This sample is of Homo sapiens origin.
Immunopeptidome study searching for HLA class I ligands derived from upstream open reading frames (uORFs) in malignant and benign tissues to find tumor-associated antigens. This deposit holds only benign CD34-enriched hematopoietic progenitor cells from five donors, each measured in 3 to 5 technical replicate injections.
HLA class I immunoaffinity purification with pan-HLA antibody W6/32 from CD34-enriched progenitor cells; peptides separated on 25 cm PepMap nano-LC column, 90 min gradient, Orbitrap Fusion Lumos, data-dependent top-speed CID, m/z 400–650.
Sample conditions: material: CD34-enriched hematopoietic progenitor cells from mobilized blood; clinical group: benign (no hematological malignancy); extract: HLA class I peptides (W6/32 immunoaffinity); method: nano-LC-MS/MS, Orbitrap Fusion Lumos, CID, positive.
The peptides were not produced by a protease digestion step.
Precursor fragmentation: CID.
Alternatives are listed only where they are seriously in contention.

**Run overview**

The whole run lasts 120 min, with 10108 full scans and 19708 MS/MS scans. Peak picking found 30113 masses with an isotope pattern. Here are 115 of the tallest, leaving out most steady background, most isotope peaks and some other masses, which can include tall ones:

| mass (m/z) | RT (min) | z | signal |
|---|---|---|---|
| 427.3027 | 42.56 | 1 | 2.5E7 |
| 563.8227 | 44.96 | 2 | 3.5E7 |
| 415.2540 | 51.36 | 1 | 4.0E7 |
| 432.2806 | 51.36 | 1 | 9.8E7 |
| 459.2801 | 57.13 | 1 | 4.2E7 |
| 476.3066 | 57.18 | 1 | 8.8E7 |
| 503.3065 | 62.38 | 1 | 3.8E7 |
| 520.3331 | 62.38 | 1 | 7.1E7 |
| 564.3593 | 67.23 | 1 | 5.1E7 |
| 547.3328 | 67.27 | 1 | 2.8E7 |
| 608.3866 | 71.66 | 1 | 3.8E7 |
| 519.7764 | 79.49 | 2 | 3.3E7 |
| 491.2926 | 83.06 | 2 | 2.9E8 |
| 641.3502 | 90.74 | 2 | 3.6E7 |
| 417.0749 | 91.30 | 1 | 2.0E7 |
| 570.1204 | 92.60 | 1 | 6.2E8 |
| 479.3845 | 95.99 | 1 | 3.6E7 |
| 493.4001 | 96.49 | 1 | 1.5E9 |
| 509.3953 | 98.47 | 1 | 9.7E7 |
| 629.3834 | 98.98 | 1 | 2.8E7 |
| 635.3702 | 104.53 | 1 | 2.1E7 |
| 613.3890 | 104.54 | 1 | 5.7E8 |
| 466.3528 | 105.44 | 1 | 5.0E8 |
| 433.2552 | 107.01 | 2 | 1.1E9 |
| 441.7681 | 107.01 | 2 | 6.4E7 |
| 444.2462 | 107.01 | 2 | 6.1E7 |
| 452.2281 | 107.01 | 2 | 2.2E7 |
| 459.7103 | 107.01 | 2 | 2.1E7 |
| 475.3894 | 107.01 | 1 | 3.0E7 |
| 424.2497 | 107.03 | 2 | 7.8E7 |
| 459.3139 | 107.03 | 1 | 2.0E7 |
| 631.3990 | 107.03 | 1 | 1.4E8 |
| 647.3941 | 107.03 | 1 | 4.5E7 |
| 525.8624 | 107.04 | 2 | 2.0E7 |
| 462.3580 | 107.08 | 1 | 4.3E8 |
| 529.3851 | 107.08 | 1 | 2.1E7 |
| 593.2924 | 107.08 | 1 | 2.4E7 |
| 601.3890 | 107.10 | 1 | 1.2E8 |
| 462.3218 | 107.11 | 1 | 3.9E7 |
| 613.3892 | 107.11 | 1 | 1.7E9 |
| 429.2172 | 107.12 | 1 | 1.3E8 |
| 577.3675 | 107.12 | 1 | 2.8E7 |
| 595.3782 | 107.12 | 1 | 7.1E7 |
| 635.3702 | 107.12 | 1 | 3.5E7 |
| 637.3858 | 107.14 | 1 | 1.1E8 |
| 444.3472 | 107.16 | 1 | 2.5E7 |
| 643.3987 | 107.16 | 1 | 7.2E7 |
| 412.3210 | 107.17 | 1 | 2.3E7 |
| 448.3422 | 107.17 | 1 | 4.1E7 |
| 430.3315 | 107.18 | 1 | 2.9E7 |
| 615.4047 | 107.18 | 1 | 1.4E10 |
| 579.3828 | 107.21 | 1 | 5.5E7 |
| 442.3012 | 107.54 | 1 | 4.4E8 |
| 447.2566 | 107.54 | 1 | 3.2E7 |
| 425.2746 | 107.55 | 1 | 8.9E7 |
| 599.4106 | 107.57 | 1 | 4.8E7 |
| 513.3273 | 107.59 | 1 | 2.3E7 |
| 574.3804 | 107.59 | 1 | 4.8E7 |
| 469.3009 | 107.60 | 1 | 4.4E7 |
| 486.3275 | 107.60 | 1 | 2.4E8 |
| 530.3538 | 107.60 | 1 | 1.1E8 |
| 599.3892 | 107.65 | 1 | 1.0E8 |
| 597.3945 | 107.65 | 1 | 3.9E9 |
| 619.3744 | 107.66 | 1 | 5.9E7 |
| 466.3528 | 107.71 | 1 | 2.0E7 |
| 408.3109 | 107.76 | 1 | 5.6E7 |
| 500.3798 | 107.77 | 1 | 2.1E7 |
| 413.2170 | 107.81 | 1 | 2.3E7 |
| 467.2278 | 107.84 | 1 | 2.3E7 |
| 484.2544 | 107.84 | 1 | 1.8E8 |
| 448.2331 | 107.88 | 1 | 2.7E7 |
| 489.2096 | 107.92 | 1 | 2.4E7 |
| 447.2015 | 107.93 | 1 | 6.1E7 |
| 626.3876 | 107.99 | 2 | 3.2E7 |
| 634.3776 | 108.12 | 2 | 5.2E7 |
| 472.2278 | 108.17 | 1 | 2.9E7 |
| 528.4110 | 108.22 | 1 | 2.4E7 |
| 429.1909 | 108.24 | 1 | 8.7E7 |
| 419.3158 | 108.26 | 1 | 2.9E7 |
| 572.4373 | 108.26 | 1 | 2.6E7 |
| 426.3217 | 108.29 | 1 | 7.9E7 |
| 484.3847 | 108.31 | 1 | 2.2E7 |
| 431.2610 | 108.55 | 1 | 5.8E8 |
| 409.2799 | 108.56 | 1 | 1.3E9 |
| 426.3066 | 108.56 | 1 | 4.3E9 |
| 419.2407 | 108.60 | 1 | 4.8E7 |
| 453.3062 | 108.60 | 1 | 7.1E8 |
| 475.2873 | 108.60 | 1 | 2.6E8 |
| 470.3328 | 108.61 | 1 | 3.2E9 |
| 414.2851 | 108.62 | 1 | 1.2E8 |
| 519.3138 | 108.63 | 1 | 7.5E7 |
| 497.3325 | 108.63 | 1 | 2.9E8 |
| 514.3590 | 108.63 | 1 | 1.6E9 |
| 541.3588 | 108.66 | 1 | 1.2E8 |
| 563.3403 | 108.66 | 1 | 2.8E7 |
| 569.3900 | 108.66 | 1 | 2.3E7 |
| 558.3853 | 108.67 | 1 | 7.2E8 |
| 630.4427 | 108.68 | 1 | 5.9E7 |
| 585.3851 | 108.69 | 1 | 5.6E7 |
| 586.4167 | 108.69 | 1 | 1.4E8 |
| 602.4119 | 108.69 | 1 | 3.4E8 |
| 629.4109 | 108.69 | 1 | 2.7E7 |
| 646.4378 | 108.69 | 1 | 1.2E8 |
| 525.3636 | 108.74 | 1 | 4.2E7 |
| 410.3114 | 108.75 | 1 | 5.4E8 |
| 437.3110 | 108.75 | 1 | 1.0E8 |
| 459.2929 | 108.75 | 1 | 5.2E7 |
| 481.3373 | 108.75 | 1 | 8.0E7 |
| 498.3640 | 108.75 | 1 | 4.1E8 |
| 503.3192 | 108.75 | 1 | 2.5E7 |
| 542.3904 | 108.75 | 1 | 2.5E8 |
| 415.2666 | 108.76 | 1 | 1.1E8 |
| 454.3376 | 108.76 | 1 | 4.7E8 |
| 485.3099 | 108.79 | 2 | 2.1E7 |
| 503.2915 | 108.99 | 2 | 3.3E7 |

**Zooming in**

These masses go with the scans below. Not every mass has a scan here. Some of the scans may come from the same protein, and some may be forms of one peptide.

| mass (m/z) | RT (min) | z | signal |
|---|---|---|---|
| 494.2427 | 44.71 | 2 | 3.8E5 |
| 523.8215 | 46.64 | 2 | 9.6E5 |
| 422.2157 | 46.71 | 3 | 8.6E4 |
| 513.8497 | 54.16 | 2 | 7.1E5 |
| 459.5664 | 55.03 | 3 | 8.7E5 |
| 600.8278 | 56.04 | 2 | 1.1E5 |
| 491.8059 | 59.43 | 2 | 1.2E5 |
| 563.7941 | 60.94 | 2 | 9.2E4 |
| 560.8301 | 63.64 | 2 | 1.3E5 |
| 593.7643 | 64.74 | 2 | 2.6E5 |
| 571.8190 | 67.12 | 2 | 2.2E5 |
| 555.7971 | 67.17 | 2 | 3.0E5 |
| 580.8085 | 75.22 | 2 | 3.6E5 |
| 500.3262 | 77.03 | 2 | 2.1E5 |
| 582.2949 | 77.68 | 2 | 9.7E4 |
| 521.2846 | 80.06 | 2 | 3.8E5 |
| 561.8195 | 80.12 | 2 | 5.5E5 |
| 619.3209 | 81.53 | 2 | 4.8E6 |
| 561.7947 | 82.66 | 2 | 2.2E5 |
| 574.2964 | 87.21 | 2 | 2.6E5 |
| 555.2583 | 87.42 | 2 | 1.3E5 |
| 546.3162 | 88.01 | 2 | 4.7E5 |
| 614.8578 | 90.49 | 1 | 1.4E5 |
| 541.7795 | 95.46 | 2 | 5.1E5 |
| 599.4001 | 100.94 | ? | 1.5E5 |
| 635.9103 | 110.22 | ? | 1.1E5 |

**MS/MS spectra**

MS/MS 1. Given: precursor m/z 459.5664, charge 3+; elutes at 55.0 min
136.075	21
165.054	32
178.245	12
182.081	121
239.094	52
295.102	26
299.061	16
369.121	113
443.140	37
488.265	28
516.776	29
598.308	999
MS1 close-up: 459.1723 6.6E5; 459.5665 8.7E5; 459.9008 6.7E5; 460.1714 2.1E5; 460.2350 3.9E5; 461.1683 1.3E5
Leading candidate: KTELERAFGYY (confidence 0.90)
Peak identities: 136.08 (immonium Y) | 182.08 (y1) | 488.27 (b8^2) | 516.78 (b9^2) | 598.31 (b10^2)

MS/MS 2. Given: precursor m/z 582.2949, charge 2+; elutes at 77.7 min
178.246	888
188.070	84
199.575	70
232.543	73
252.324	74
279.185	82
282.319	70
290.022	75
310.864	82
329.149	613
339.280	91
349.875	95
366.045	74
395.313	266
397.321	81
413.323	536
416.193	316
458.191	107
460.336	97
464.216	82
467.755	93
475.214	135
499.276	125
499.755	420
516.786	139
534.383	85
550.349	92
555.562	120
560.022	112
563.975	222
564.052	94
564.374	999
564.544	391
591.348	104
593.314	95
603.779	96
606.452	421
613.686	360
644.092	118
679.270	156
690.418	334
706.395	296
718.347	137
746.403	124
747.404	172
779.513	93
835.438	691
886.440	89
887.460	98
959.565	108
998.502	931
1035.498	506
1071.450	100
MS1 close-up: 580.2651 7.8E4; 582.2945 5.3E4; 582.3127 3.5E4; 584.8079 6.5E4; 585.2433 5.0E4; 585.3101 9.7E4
Leading candidate: KAM[Oxidation]VFLEYF (confidence 0.99)
Peak identities: 329.15 (y2) | 458.19 (y3) | 499.76 (b8^2) | 593.31 (b5) | 706.40 (b6) | 718.35 (y5) | 835.44 (b7) | 998.50 (b8) | 1035.50 (y8)

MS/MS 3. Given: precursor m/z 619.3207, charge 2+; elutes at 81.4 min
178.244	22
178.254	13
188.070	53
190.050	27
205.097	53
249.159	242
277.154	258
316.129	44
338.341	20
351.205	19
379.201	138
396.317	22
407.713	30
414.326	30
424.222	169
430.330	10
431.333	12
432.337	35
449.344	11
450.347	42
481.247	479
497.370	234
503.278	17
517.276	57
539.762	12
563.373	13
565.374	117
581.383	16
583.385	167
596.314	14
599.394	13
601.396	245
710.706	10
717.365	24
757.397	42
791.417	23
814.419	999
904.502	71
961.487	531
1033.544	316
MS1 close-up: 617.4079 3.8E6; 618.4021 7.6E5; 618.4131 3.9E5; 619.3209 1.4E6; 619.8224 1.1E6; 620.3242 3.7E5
Leading candidate: YLFPNRLEW (confidence 0.99)
Peak identities: 205.10 (y1) | 249.16 (a2) | 277.15 (b2) | 316.13 (y2-H2O) | 407.71 (y6^2) | 424.22 (b3) | 481.25 (y7^2) | 517.28 (b8^2) | 717.37 (y5) | 791.42 (b6) | 814.42 (y6) | 904.50 (b7) | 961.49 (y7) | 1033.54 (b8)

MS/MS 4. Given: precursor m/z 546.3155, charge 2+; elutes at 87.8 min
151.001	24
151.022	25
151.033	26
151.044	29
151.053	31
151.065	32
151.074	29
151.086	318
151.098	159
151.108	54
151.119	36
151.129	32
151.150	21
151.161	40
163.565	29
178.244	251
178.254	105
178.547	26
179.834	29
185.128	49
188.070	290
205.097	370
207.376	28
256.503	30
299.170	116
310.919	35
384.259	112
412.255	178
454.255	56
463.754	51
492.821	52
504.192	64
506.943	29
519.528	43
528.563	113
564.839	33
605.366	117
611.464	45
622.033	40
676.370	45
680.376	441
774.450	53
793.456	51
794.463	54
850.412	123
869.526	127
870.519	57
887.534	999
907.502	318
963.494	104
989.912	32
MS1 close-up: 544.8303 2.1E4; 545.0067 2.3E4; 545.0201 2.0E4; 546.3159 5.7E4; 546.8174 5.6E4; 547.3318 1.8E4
Leading candidate: ALNLFKSIW (confidence 0.99)
Peak identities: 185.13 (b2) | 205.10 (y1) | 299.17 (b3) | 384.26 (a4) | 412.26 (b4) | 454.26 (y7^2) | 680.38 (y5) | 774.45 (b7) | 793.46 (y6) | 869.53 (b8-H2O) | 887.53 (b8) | 907.50 (y7)

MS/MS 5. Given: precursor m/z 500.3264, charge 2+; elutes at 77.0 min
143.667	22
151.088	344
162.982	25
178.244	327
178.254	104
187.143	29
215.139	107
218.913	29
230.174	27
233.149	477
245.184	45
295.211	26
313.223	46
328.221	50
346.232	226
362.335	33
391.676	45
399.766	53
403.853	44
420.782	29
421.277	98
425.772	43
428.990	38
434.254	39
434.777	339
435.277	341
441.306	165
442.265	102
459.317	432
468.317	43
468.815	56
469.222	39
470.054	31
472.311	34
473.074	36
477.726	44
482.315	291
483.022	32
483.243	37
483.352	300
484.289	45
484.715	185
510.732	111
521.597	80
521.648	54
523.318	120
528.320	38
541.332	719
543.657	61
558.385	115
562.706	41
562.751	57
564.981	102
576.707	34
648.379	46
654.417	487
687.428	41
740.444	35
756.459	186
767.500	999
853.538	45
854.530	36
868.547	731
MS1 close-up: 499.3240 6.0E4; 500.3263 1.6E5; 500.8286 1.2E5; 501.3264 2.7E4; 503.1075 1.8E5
Leading candidate: KAIEVLLTL (confidence 0.99)
Peak identities: 215.14 (y2-H2O) | 233.15 (y2) | 295.21 (b3-H2O) | 313.22 (b3) | 328.22 (y3-H2O) | 346.23 (y3) | 425.77 (b8-H2O^2) | 434.78 (b8^2) | 435.28 (b8^2 isotope) | 441.31 (y4-H2O) | 442.27 (b4) | 459.32 (y4) | 523.32 (b5-H2O) | 541.33 (b5) | 558.39 (y5) | 654.42 (b6) | 687.43 (y6) | 767.50 (b7) | 853.54 (y8-H2O) | 868.55 (b8)

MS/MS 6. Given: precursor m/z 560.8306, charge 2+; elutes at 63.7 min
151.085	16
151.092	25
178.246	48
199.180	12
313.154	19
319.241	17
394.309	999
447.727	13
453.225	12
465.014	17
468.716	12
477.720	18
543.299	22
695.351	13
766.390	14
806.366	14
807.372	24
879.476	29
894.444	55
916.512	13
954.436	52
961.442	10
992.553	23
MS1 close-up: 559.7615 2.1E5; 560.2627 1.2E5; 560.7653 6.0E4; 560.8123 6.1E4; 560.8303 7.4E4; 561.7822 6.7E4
Leading candidate: KILAIEMRF (confidence 0.90)
Peak identities: 453.23 (y3) | 695.35 (y5) | 766.39 (y6) | 879.48 (y7) | 992.55 (y8)

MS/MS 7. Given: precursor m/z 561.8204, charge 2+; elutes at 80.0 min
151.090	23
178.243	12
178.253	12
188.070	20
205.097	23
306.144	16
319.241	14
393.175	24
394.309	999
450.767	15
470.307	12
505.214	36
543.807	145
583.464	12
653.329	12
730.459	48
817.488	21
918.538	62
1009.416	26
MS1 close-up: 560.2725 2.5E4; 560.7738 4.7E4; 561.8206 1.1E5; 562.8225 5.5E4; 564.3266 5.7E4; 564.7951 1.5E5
Leading candidate: RITVFLSTW (confidence 0.99)
Peak identities: 205.10 (y1) | 306.14 (y2) | 393.18 (y3) | 450.77 (b8-H2O^2) | 470.31 (b4) | 653.33 (y5) | 730.46 (b6) | 817.49 (b7) | 918.54 (b8)

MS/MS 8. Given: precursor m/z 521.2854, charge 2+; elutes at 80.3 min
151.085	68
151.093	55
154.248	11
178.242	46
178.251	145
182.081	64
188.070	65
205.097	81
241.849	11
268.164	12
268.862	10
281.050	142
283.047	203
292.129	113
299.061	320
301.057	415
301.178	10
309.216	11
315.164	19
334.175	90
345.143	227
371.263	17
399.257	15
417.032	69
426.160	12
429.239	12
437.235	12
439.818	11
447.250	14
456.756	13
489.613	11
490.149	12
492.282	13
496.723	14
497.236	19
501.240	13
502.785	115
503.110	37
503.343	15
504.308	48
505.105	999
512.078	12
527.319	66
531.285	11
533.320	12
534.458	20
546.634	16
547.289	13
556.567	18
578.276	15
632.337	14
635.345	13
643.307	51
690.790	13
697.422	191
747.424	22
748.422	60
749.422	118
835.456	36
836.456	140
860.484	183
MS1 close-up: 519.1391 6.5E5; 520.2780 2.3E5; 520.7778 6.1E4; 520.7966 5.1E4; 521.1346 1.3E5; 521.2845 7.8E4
Leading candidate: LTALQGLYY (confidence 0.99)
Peak identities: 182.08 (y1) | 268.16 (b3-H2O) | 345.14 (y2) | 371.26 (a4) | 399.26 (b4) | 497.24 (y4-H2O) | 527.32 (b5) | 643.31 (y5) | 697.42 (b7) | 860.48 (b8)

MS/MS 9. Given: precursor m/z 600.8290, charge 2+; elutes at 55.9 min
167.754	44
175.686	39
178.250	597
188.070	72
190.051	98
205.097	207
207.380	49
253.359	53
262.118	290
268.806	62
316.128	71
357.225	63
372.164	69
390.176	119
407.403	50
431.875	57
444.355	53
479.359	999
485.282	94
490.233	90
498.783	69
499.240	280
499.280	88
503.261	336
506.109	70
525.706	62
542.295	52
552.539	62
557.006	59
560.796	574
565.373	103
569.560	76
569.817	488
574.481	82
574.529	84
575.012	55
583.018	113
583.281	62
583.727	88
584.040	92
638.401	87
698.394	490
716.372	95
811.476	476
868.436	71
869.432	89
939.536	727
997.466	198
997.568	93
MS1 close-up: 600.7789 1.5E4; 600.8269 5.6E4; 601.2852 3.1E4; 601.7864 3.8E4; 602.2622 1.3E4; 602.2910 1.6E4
Leading candidate: RTVQGGVLQGW (confidence 0.99)
Peak identities: 205.10 (y1) | 262.12 (y2) | 357.23 (b3) | 372.16 (y3-H2O) | 390.18 (y3) | 485.28 (b4) | 498.78 (b10^2) | 503.26 (y4) | 698.39 (b7) | 716.37 (y7) | 811.48 (b8) | 939.54 (b9)

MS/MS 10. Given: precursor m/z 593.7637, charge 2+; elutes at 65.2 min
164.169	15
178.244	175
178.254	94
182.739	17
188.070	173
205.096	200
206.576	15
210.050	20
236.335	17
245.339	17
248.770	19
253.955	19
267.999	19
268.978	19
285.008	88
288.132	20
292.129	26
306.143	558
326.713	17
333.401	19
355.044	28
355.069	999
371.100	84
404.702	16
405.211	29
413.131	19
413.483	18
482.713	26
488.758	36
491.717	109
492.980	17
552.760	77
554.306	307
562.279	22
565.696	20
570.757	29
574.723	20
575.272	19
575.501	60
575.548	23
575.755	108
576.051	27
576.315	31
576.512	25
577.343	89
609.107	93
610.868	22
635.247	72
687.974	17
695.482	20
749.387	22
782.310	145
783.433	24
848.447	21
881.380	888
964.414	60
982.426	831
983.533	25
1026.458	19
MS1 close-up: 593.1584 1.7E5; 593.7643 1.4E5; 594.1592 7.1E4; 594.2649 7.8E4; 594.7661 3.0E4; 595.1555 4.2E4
Leading candidate: RSM[Oxidation]EDFVTW (confidence 0.99)
Peak identities: 205.10 (y1) | 288.13 (y2-H2O) | 306.14 (y2) | 405.21 (y3) | 482.71 (b8-H2O^2) | 491.72 (b8^2) | 635.25 (b5) | 782.31 (b6) | 881.38 (b7) | 964.41 (b8-H2O) | 982.43 (b8)

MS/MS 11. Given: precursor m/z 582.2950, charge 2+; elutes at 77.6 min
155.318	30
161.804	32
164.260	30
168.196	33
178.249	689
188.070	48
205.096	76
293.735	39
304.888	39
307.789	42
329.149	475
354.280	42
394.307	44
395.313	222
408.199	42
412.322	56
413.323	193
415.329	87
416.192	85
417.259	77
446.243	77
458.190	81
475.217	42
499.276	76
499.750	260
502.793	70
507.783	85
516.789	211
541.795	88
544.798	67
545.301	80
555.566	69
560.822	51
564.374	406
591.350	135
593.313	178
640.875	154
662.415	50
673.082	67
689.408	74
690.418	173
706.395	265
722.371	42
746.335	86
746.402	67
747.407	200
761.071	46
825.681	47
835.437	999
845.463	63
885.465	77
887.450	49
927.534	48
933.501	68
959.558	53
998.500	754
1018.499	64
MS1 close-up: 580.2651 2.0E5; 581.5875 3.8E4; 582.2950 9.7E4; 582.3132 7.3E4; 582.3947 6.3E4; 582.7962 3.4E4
Same precursor as scan 2 and at about the same time. The peaks in common include that scan's b5, b6, b7, b8, b8^2, y2 and y3.
Leading candidate: KAM[Oxidation]VFLEYF (confidence 0.98)
Peak identities: 329.15 (y2) | 446.24 (b4) | 458.19 (y3) | 499.75 (b8^2) | 593.31 (b5) | 706.40 (b6) | 835.44 (b7) | 998.50 (b8)

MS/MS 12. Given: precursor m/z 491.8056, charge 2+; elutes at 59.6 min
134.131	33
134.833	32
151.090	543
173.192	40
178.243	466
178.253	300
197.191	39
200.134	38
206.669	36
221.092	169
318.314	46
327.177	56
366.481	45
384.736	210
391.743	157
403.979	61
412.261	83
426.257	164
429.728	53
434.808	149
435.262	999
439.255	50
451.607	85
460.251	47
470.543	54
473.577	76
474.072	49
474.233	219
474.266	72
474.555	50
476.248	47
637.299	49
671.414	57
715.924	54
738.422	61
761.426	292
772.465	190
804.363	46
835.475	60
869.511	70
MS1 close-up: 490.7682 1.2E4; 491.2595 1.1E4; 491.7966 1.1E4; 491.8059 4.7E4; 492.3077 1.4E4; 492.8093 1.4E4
Leading candidate: no peptide assigned

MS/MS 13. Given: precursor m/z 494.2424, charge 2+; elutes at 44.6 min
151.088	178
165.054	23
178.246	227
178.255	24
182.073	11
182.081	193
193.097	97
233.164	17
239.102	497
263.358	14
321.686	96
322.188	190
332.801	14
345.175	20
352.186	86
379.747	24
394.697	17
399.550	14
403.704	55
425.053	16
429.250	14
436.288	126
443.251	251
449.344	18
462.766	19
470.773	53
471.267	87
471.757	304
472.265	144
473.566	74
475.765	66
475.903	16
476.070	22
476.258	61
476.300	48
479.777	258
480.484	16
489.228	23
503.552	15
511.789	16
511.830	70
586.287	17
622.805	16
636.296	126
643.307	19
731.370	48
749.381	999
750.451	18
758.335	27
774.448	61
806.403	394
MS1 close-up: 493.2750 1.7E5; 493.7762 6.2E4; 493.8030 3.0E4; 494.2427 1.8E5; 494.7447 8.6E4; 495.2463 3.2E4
Leading candidate: KTDGSFIGY (confidence 0.99)
Peak identities: 182.08 (y1) | 239.10 (y2) | 345.18 (b3) | 352.19 (y3) | 394.70 (b8-H2O^2) | 403.70 (b8^2) | 489.23 (b5) | 586.29 (y5) | 636.30 (b6) | 643.31 (y6) | 731.37 (b7-H2O) | 749.38 (b7) | 758.34 (y7) | 806.40 (b8)

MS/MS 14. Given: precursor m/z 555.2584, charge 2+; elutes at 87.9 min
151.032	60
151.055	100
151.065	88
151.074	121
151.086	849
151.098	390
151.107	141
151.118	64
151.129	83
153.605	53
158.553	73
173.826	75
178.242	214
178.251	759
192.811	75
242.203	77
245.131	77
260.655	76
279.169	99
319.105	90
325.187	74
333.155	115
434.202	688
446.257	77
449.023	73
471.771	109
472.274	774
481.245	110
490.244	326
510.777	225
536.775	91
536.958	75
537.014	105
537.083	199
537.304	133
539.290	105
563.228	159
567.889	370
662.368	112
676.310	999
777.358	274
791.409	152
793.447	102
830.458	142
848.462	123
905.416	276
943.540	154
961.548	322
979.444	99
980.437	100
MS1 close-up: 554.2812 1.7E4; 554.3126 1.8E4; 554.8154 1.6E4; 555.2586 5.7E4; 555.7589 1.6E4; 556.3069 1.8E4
Leading candidate: M[Oxidation]GNPFLTQW (confidence 0.99)
Peak identities: 319.11 (b3) | 333.16 (y2) | 434.20 (y3) | 563.23 (b5) | 676.31 (b6) | 777.36 (b7) | 791.41 (y6) | 905.42 (b8)

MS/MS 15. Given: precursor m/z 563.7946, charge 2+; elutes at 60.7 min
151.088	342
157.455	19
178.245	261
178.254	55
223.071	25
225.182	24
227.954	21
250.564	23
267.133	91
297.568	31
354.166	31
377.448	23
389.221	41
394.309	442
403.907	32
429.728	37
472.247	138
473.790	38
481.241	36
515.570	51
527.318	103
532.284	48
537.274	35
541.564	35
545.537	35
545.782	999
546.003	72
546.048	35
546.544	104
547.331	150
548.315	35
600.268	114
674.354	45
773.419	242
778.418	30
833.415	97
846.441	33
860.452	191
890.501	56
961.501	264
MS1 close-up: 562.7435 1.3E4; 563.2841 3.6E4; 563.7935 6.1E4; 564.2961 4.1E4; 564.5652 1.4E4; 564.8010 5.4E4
Leading candidate: KALDVM[Oxidation]VSTF (confidence 0.99)
Peak identities: 267.13 (y2) | 354.17 (y3) | 472.25 (b9-H2O^2) | 527.32 (b5) | 600.27 (y5) | 674.35 (b6) | 773.42 (b7) | 860.45 (b8) | 961.50 (b9)

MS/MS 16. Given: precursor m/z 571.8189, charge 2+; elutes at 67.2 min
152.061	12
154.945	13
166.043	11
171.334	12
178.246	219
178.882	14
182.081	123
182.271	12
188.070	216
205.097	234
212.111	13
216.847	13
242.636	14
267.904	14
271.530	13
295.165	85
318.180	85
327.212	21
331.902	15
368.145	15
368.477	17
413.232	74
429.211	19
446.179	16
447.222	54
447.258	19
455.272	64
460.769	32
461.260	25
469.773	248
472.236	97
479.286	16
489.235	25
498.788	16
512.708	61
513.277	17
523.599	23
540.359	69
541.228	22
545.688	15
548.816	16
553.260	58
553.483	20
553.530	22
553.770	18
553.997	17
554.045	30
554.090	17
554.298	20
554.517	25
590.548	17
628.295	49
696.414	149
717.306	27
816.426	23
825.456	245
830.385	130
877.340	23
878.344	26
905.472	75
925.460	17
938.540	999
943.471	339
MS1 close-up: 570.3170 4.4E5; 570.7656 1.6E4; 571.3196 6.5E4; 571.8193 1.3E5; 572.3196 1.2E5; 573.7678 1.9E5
Leading candidate: RAVQLQELW (confidence 0.99)
Peak identities: 205.10 (y1) | 318.18 (y2) | 327.21 (b3) | 413.23 (b7^2) | 429.21 (y3-H2O) | 447.22 (y3) | 455.27 (b4) | 460.77 (b8-H2O^2) | 461.26 (b8-NH3^2) | 469.77 (b8^2) | 696.41 (b6) | 816.43 (y6) | 825.46 (b7) | 938.54 (b8)

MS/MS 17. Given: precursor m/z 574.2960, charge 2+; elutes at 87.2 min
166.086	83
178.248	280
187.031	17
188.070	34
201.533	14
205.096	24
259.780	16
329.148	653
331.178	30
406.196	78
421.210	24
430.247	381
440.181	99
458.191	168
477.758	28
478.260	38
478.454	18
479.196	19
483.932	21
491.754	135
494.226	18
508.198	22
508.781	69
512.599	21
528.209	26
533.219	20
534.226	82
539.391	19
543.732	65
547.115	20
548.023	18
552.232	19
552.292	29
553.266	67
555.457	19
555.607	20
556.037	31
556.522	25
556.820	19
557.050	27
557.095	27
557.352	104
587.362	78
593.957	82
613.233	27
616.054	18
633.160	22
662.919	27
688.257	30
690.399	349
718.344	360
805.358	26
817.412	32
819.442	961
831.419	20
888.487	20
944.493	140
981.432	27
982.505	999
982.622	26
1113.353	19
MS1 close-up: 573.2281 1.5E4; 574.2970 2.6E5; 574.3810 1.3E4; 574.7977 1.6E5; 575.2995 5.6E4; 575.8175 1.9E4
Relative to scan 2, the neutral mass is about 16.00 Da lighter. Shared peaks include scan 2's y2, y3 and y5. Shifted by that mass, divided by the ion's charge: scan 2's b6 to 690.40, b7 to 819.44, b8 to 982.51, b8^2 to 491.75.
Leading candidate: KAMVFLEYF (confidence 0.99)
Peak identities: 166.09 (y1) | 329.15 (y2) | 331.18 (b3) | 406.20 (int(LEY)) | 430.25 (b4) | 440.18 (y3-H2O) | 458.19 (y3) | 491.75 (b8^2) | 553.27 (y4-H2O) | 690.40 (b6) | 718.34 (y5) | 817.41 (y6) | 819.44 (b7) | 982.51 (b8)

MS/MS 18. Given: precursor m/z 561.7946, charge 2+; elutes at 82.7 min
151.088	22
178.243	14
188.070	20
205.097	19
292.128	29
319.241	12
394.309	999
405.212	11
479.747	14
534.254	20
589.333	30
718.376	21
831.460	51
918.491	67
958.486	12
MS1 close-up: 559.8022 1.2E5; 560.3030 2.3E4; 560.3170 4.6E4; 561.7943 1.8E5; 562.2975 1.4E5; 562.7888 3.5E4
Leading candidate: KAFELELSW (confidence 0.99)
Peak identities: 205.10 (y1) | 292.13 (y2) | 405.21 (y3) | 534.25 (y4) | 589.33 (b5) | 718.38 (b6) | 831.46 (b7) | 918.49 (b8)

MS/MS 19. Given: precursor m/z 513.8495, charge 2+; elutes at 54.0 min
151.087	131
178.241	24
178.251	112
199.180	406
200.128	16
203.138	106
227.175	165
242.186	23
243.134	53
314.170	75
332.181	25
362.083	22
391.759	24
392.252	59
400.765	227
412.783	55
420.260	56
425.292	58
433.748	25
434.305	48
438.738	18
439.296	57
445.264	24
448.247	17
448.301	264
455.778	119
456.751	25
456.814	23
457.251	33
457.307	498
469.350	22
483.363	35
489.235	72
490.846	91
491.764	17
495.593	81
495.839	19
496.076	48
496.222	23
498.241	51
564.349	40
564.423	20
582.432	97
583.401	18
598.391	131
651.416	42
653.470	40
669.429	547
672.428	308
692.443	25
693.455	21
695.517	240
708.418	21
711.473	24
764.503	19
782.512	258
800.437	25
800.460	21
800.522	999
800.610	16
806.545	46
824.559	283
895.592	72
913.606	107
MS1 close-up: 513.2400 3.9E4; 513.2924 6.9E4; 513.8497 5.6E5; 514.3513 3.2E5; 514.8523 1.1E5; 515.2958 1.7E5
Leading candidate: ILKKVLEAL (confidence 0.99)
Peak identities: 199.18 (a2) | 203.14 (y2) | 227.18 (b2) | 242.19 (b4^2) | 243.13 (int(LE)) | 314.17 (y3-H2O) | 332.18 (y3) | 391.76 (y7-H2O^2) | 392.25 (y7-NH3^2) | 400.77 (y7^2) | 412.78 (b7^2) | 439.30 (b8-H2O^2) | 445.26 (y4) | 448.30 (b8^2) | 457.31 (y8^2) | 469.35 (int(LKKV)) | 483.36 (b4) | 564.42 (b5-H2O) | 582.43 (b5) | 672.43 (y6) | 695.52 (b6) | 782.51 (y7-H2O) | 800.52 (y7) | 806.55 (b7-H2O) | 824.56 (b7) | 895.59 (b8) | 913.61 (y8)

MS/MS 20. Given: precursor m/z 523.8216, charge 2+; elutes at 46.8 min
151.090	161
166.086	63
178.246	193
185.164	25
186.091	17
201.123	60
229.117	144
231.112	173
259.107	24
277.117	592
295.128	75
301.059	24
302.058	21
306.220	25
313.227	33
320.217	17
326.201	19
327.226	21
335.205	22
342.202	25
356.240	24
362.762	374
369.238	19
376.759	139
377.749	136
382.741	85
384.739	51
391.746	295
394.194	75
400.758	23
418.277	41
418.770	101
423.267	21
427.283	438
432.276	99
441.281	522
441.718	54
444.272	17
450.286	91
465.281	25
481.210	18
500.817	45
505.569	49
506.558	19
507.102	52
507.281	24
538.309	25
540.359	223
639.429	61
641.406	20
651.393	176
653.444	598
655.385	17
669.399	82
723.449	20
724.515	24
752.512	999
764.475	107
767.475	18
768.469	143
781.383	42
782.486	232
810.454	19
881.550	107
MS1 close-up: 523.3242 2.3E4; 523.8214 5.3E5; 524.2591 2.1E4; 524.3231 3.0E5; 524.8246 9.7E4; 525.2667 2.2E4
Leading candidate: RAKAIIVEF (confidence 0.99)
Peak identities: 166.09 (y1) | 201.12 (int(VE-CO)) | 229.12 (int(VE)) | 277.12 (y2-H2O) | 295.13 (y2) | 327.23 (b6^2) | 342.20 (int(IVE)) | 356.24 (b3) | 376.76 (b7^2) | 394.19 (y3) | 432.28 (b8-H2O^2) | 441.28 (b8^2) | 507.28 (y4) | 540.36 (b5) | 653.44 (b6) | 724.52 (a7) | 752.51 (b7) | 881.55 (b8)

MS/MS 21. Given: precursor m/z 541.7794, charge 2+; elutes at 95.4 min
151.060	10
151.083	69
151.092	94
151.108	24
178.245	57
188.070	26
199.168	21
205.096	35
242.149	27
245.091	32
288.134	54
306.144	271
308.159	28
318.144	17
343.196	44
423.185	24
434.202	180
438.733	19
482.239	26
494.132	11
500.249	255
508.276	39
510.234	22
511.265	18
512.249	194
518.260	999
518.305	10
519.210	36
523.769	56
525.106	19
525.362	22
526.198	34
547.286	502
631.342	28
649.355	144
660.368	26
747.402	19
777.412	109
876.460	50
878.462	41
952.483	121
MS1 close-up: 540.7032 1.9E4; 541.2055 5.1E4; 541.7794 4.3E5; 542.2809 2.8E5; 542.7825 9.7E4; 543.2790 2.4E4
Leading candidate: STFSILQTW (confidence 0.99)
Peak identities: 205.10 (y1) | 242.15 (int(LQ)) | 288.13 (y2-H2O) | 306.14 (y2) | 308.16 (a3) | 318.14 (b3-H2O) | 343.20 (int(LQT)) | 423.19 (b4) | 434.20 (y3) | 518.26 (b5-H2O) | 547.29 (y4) | 631.34 (b6-H2O) | 649.36 (b6) | 660.37 (y5) | 747.40 (y6) | 777.41 (b7) | 876.46 (y7-H2O) | 878.46 (b8)

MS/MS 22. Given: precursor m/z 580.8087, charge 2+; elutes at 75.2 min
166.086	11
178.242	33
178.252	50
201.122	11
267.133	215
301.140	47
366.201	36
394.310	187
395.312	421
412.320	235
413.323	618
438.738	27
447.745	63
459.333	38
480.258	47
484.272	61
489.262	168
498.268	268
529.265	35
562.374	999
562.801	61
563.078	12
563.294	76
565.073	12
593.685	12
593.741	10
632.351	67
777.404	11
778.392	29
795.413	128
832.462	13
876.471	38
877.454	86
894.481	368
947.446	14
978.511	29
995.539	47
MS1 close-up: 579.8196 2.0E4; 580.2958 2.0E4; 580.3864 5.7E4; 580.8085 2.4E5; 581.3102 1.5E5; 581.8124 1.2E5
Leading candidate: QSRFLYVTF (confidence 0.99)
Peak identities: 166.09 (y1) | 267.13 (y2) | 366.20 (y3) | 438.74 (b7-H2O^2) | 447.75 (b7^2) | 489.26 (b8-H2O^2) | 498.27 (b8^2) | 529.27 (y4) | 632.35 (b5) | 777.40 (b6-H2O) | 778.39 (b6-NH3) | 795.41 (b6) | 876.47 (b7-H2O) | 877.45 (b7-NH3) | 894.48 (b7) | 978.51 (b8-NH3)

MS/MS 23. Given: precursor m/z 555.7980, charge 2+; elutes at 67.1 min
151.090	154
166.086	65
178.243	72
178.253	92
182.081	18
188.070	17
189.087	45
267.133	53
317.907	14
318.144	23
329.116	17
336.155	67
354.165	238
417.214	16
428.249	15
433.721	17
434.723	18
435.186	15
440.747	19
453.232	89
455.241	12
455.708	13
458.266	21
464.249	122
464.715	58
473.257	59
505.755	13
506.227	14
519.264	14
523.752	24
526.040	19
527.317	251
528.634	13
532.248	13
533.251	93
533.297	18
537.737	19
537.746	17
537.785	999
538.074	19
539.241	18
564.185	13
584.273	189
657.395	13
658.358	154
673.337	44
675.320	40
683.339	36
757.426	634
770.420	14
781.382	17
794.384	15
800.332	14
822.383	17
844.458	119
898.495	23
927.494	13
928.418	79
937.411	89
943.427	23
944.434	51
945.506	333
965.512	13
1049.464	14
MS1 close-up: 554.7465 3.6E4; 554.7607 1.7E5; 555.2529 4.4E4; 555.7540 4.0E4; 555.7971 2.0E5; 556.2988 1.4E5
Compared with scan 15, the neutral mass is about 15.99 Da lighter. Recurring here: that scan's b5, y2 and y3. Moved by the same mass: scan 15's b6 to 658.36, b7 to 757.43, b8 to 844.46, b9 to 945.51, y5 to 584.27.
Leading candidate: KALDVMVSTF (confidence 0.99)
Peak identities: 166.09 (y1) | 189.09 (int(ST)) | 267.13 (y2) | 336.16 (y3-H2O) | 354.17 (y3) | 417.21 (int(VMVS)) | 428.25 (b4) | 453.23 (y4) | 464.25 (b9-H2O^2) | 473.26 (b9^2) | 527.32 (b5) | 584.27 (y5) | 658.36 (b6) | 683.34 (y6) | 757.43 (b7) | 844.46 (b8) | 927.49 (b9-H2O) | 945.51 (b9)

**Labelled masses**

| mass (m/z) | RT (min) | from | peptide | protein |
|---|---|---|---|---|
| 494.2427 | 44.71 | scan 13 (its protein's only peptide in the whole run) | KTDGSFIGY | AKT3 (rests on one peptide) |
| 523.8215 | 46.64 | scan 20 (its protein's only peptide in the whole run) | RAKAIIVEF | EIF5B (rests on one peptide) |
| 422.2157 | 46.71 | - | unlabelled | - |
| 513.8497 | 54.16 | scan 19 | ILKKVLEAL | PCNA |
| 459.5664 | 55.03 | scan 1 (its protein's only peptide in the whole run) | KTELERAFGYY | SRSF3 (rests on one peptide) |
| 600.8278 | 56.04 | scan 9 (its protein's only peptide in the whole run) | RTVQGGVLQGW | ZNF426 (rests on one peptide) |
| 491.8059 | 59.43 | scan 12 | unlabelled | - |
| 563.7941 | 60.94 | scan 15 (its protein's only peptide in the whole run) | KALDVM[Oxidation]VSTF | S100A4 (rests on one peptide) |
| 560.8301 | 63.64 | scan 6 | KILAIEMRF | RNF213 |
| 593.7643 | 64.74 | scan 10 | RSM[Oxidation]EDFVTW | IMP3 |
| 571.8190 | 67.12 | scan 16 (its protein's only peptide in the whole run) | RAVQLQELW | PSME4 (rests on one peptide) |
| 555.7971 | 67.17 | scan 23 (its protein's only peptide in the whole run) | KALDVMVSTF | S100A4 (rests on one peptide) |
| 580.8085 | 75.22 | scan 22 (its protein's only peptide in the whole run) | QSRFLYVTF | FBH1 (rests on one peptide) |
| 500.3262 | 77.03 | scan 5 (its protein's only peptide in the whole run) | KAIEVLLTL | CIP2A (rests on one peptide) |
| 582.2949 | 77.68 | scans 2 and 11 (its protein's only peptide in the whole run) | KAM[Oxidation]VFLEYF | FAR1 (rests on one peptide) |
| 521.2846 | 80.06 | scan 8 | LTALQGLYY | STAG2 |
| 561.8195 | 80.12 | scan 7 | RITVFLSTW | RNF213 |
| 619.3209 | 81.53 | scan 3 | YLFPNRLEW | GRK2 (or a close relative) |
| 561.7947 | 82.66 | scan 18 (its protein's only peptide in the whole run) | KAFELELSW | PSMA3 (rests on one peptide) |
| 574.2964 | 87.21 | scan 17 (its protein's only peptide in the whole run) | KAMVFLEYF | FAR1 (rests on one peptide) |
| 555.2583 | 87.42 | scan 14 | M[Oxidation]GNPFLTQW | GRK2 |
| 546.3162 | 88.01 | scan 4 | ALNLFKSIW | GNAS |
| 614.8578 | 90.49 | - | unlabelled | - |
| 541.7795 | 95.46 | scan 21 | STFSILQTW | RNF213 |
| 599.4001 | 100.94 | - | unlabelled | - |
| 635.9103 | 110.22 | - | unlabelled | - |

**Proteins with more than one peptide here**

- Scans 3 and 14: 2 peptides of Beta-adrenergic receptor kinase 1 (GRK2, P25098). These scans cover residues 568-576 and 582-590 of its 689 residues. 1 of the peptides could also come from a close relative.
- Scans 6, 7 and 21: 3 peptides of E3 ubiquitin-protein ligase RNF213 (RNF213, Q63HN8). These scans cover residues 536-544, 2402-2410 and 4828-4836 of its 5207 residues.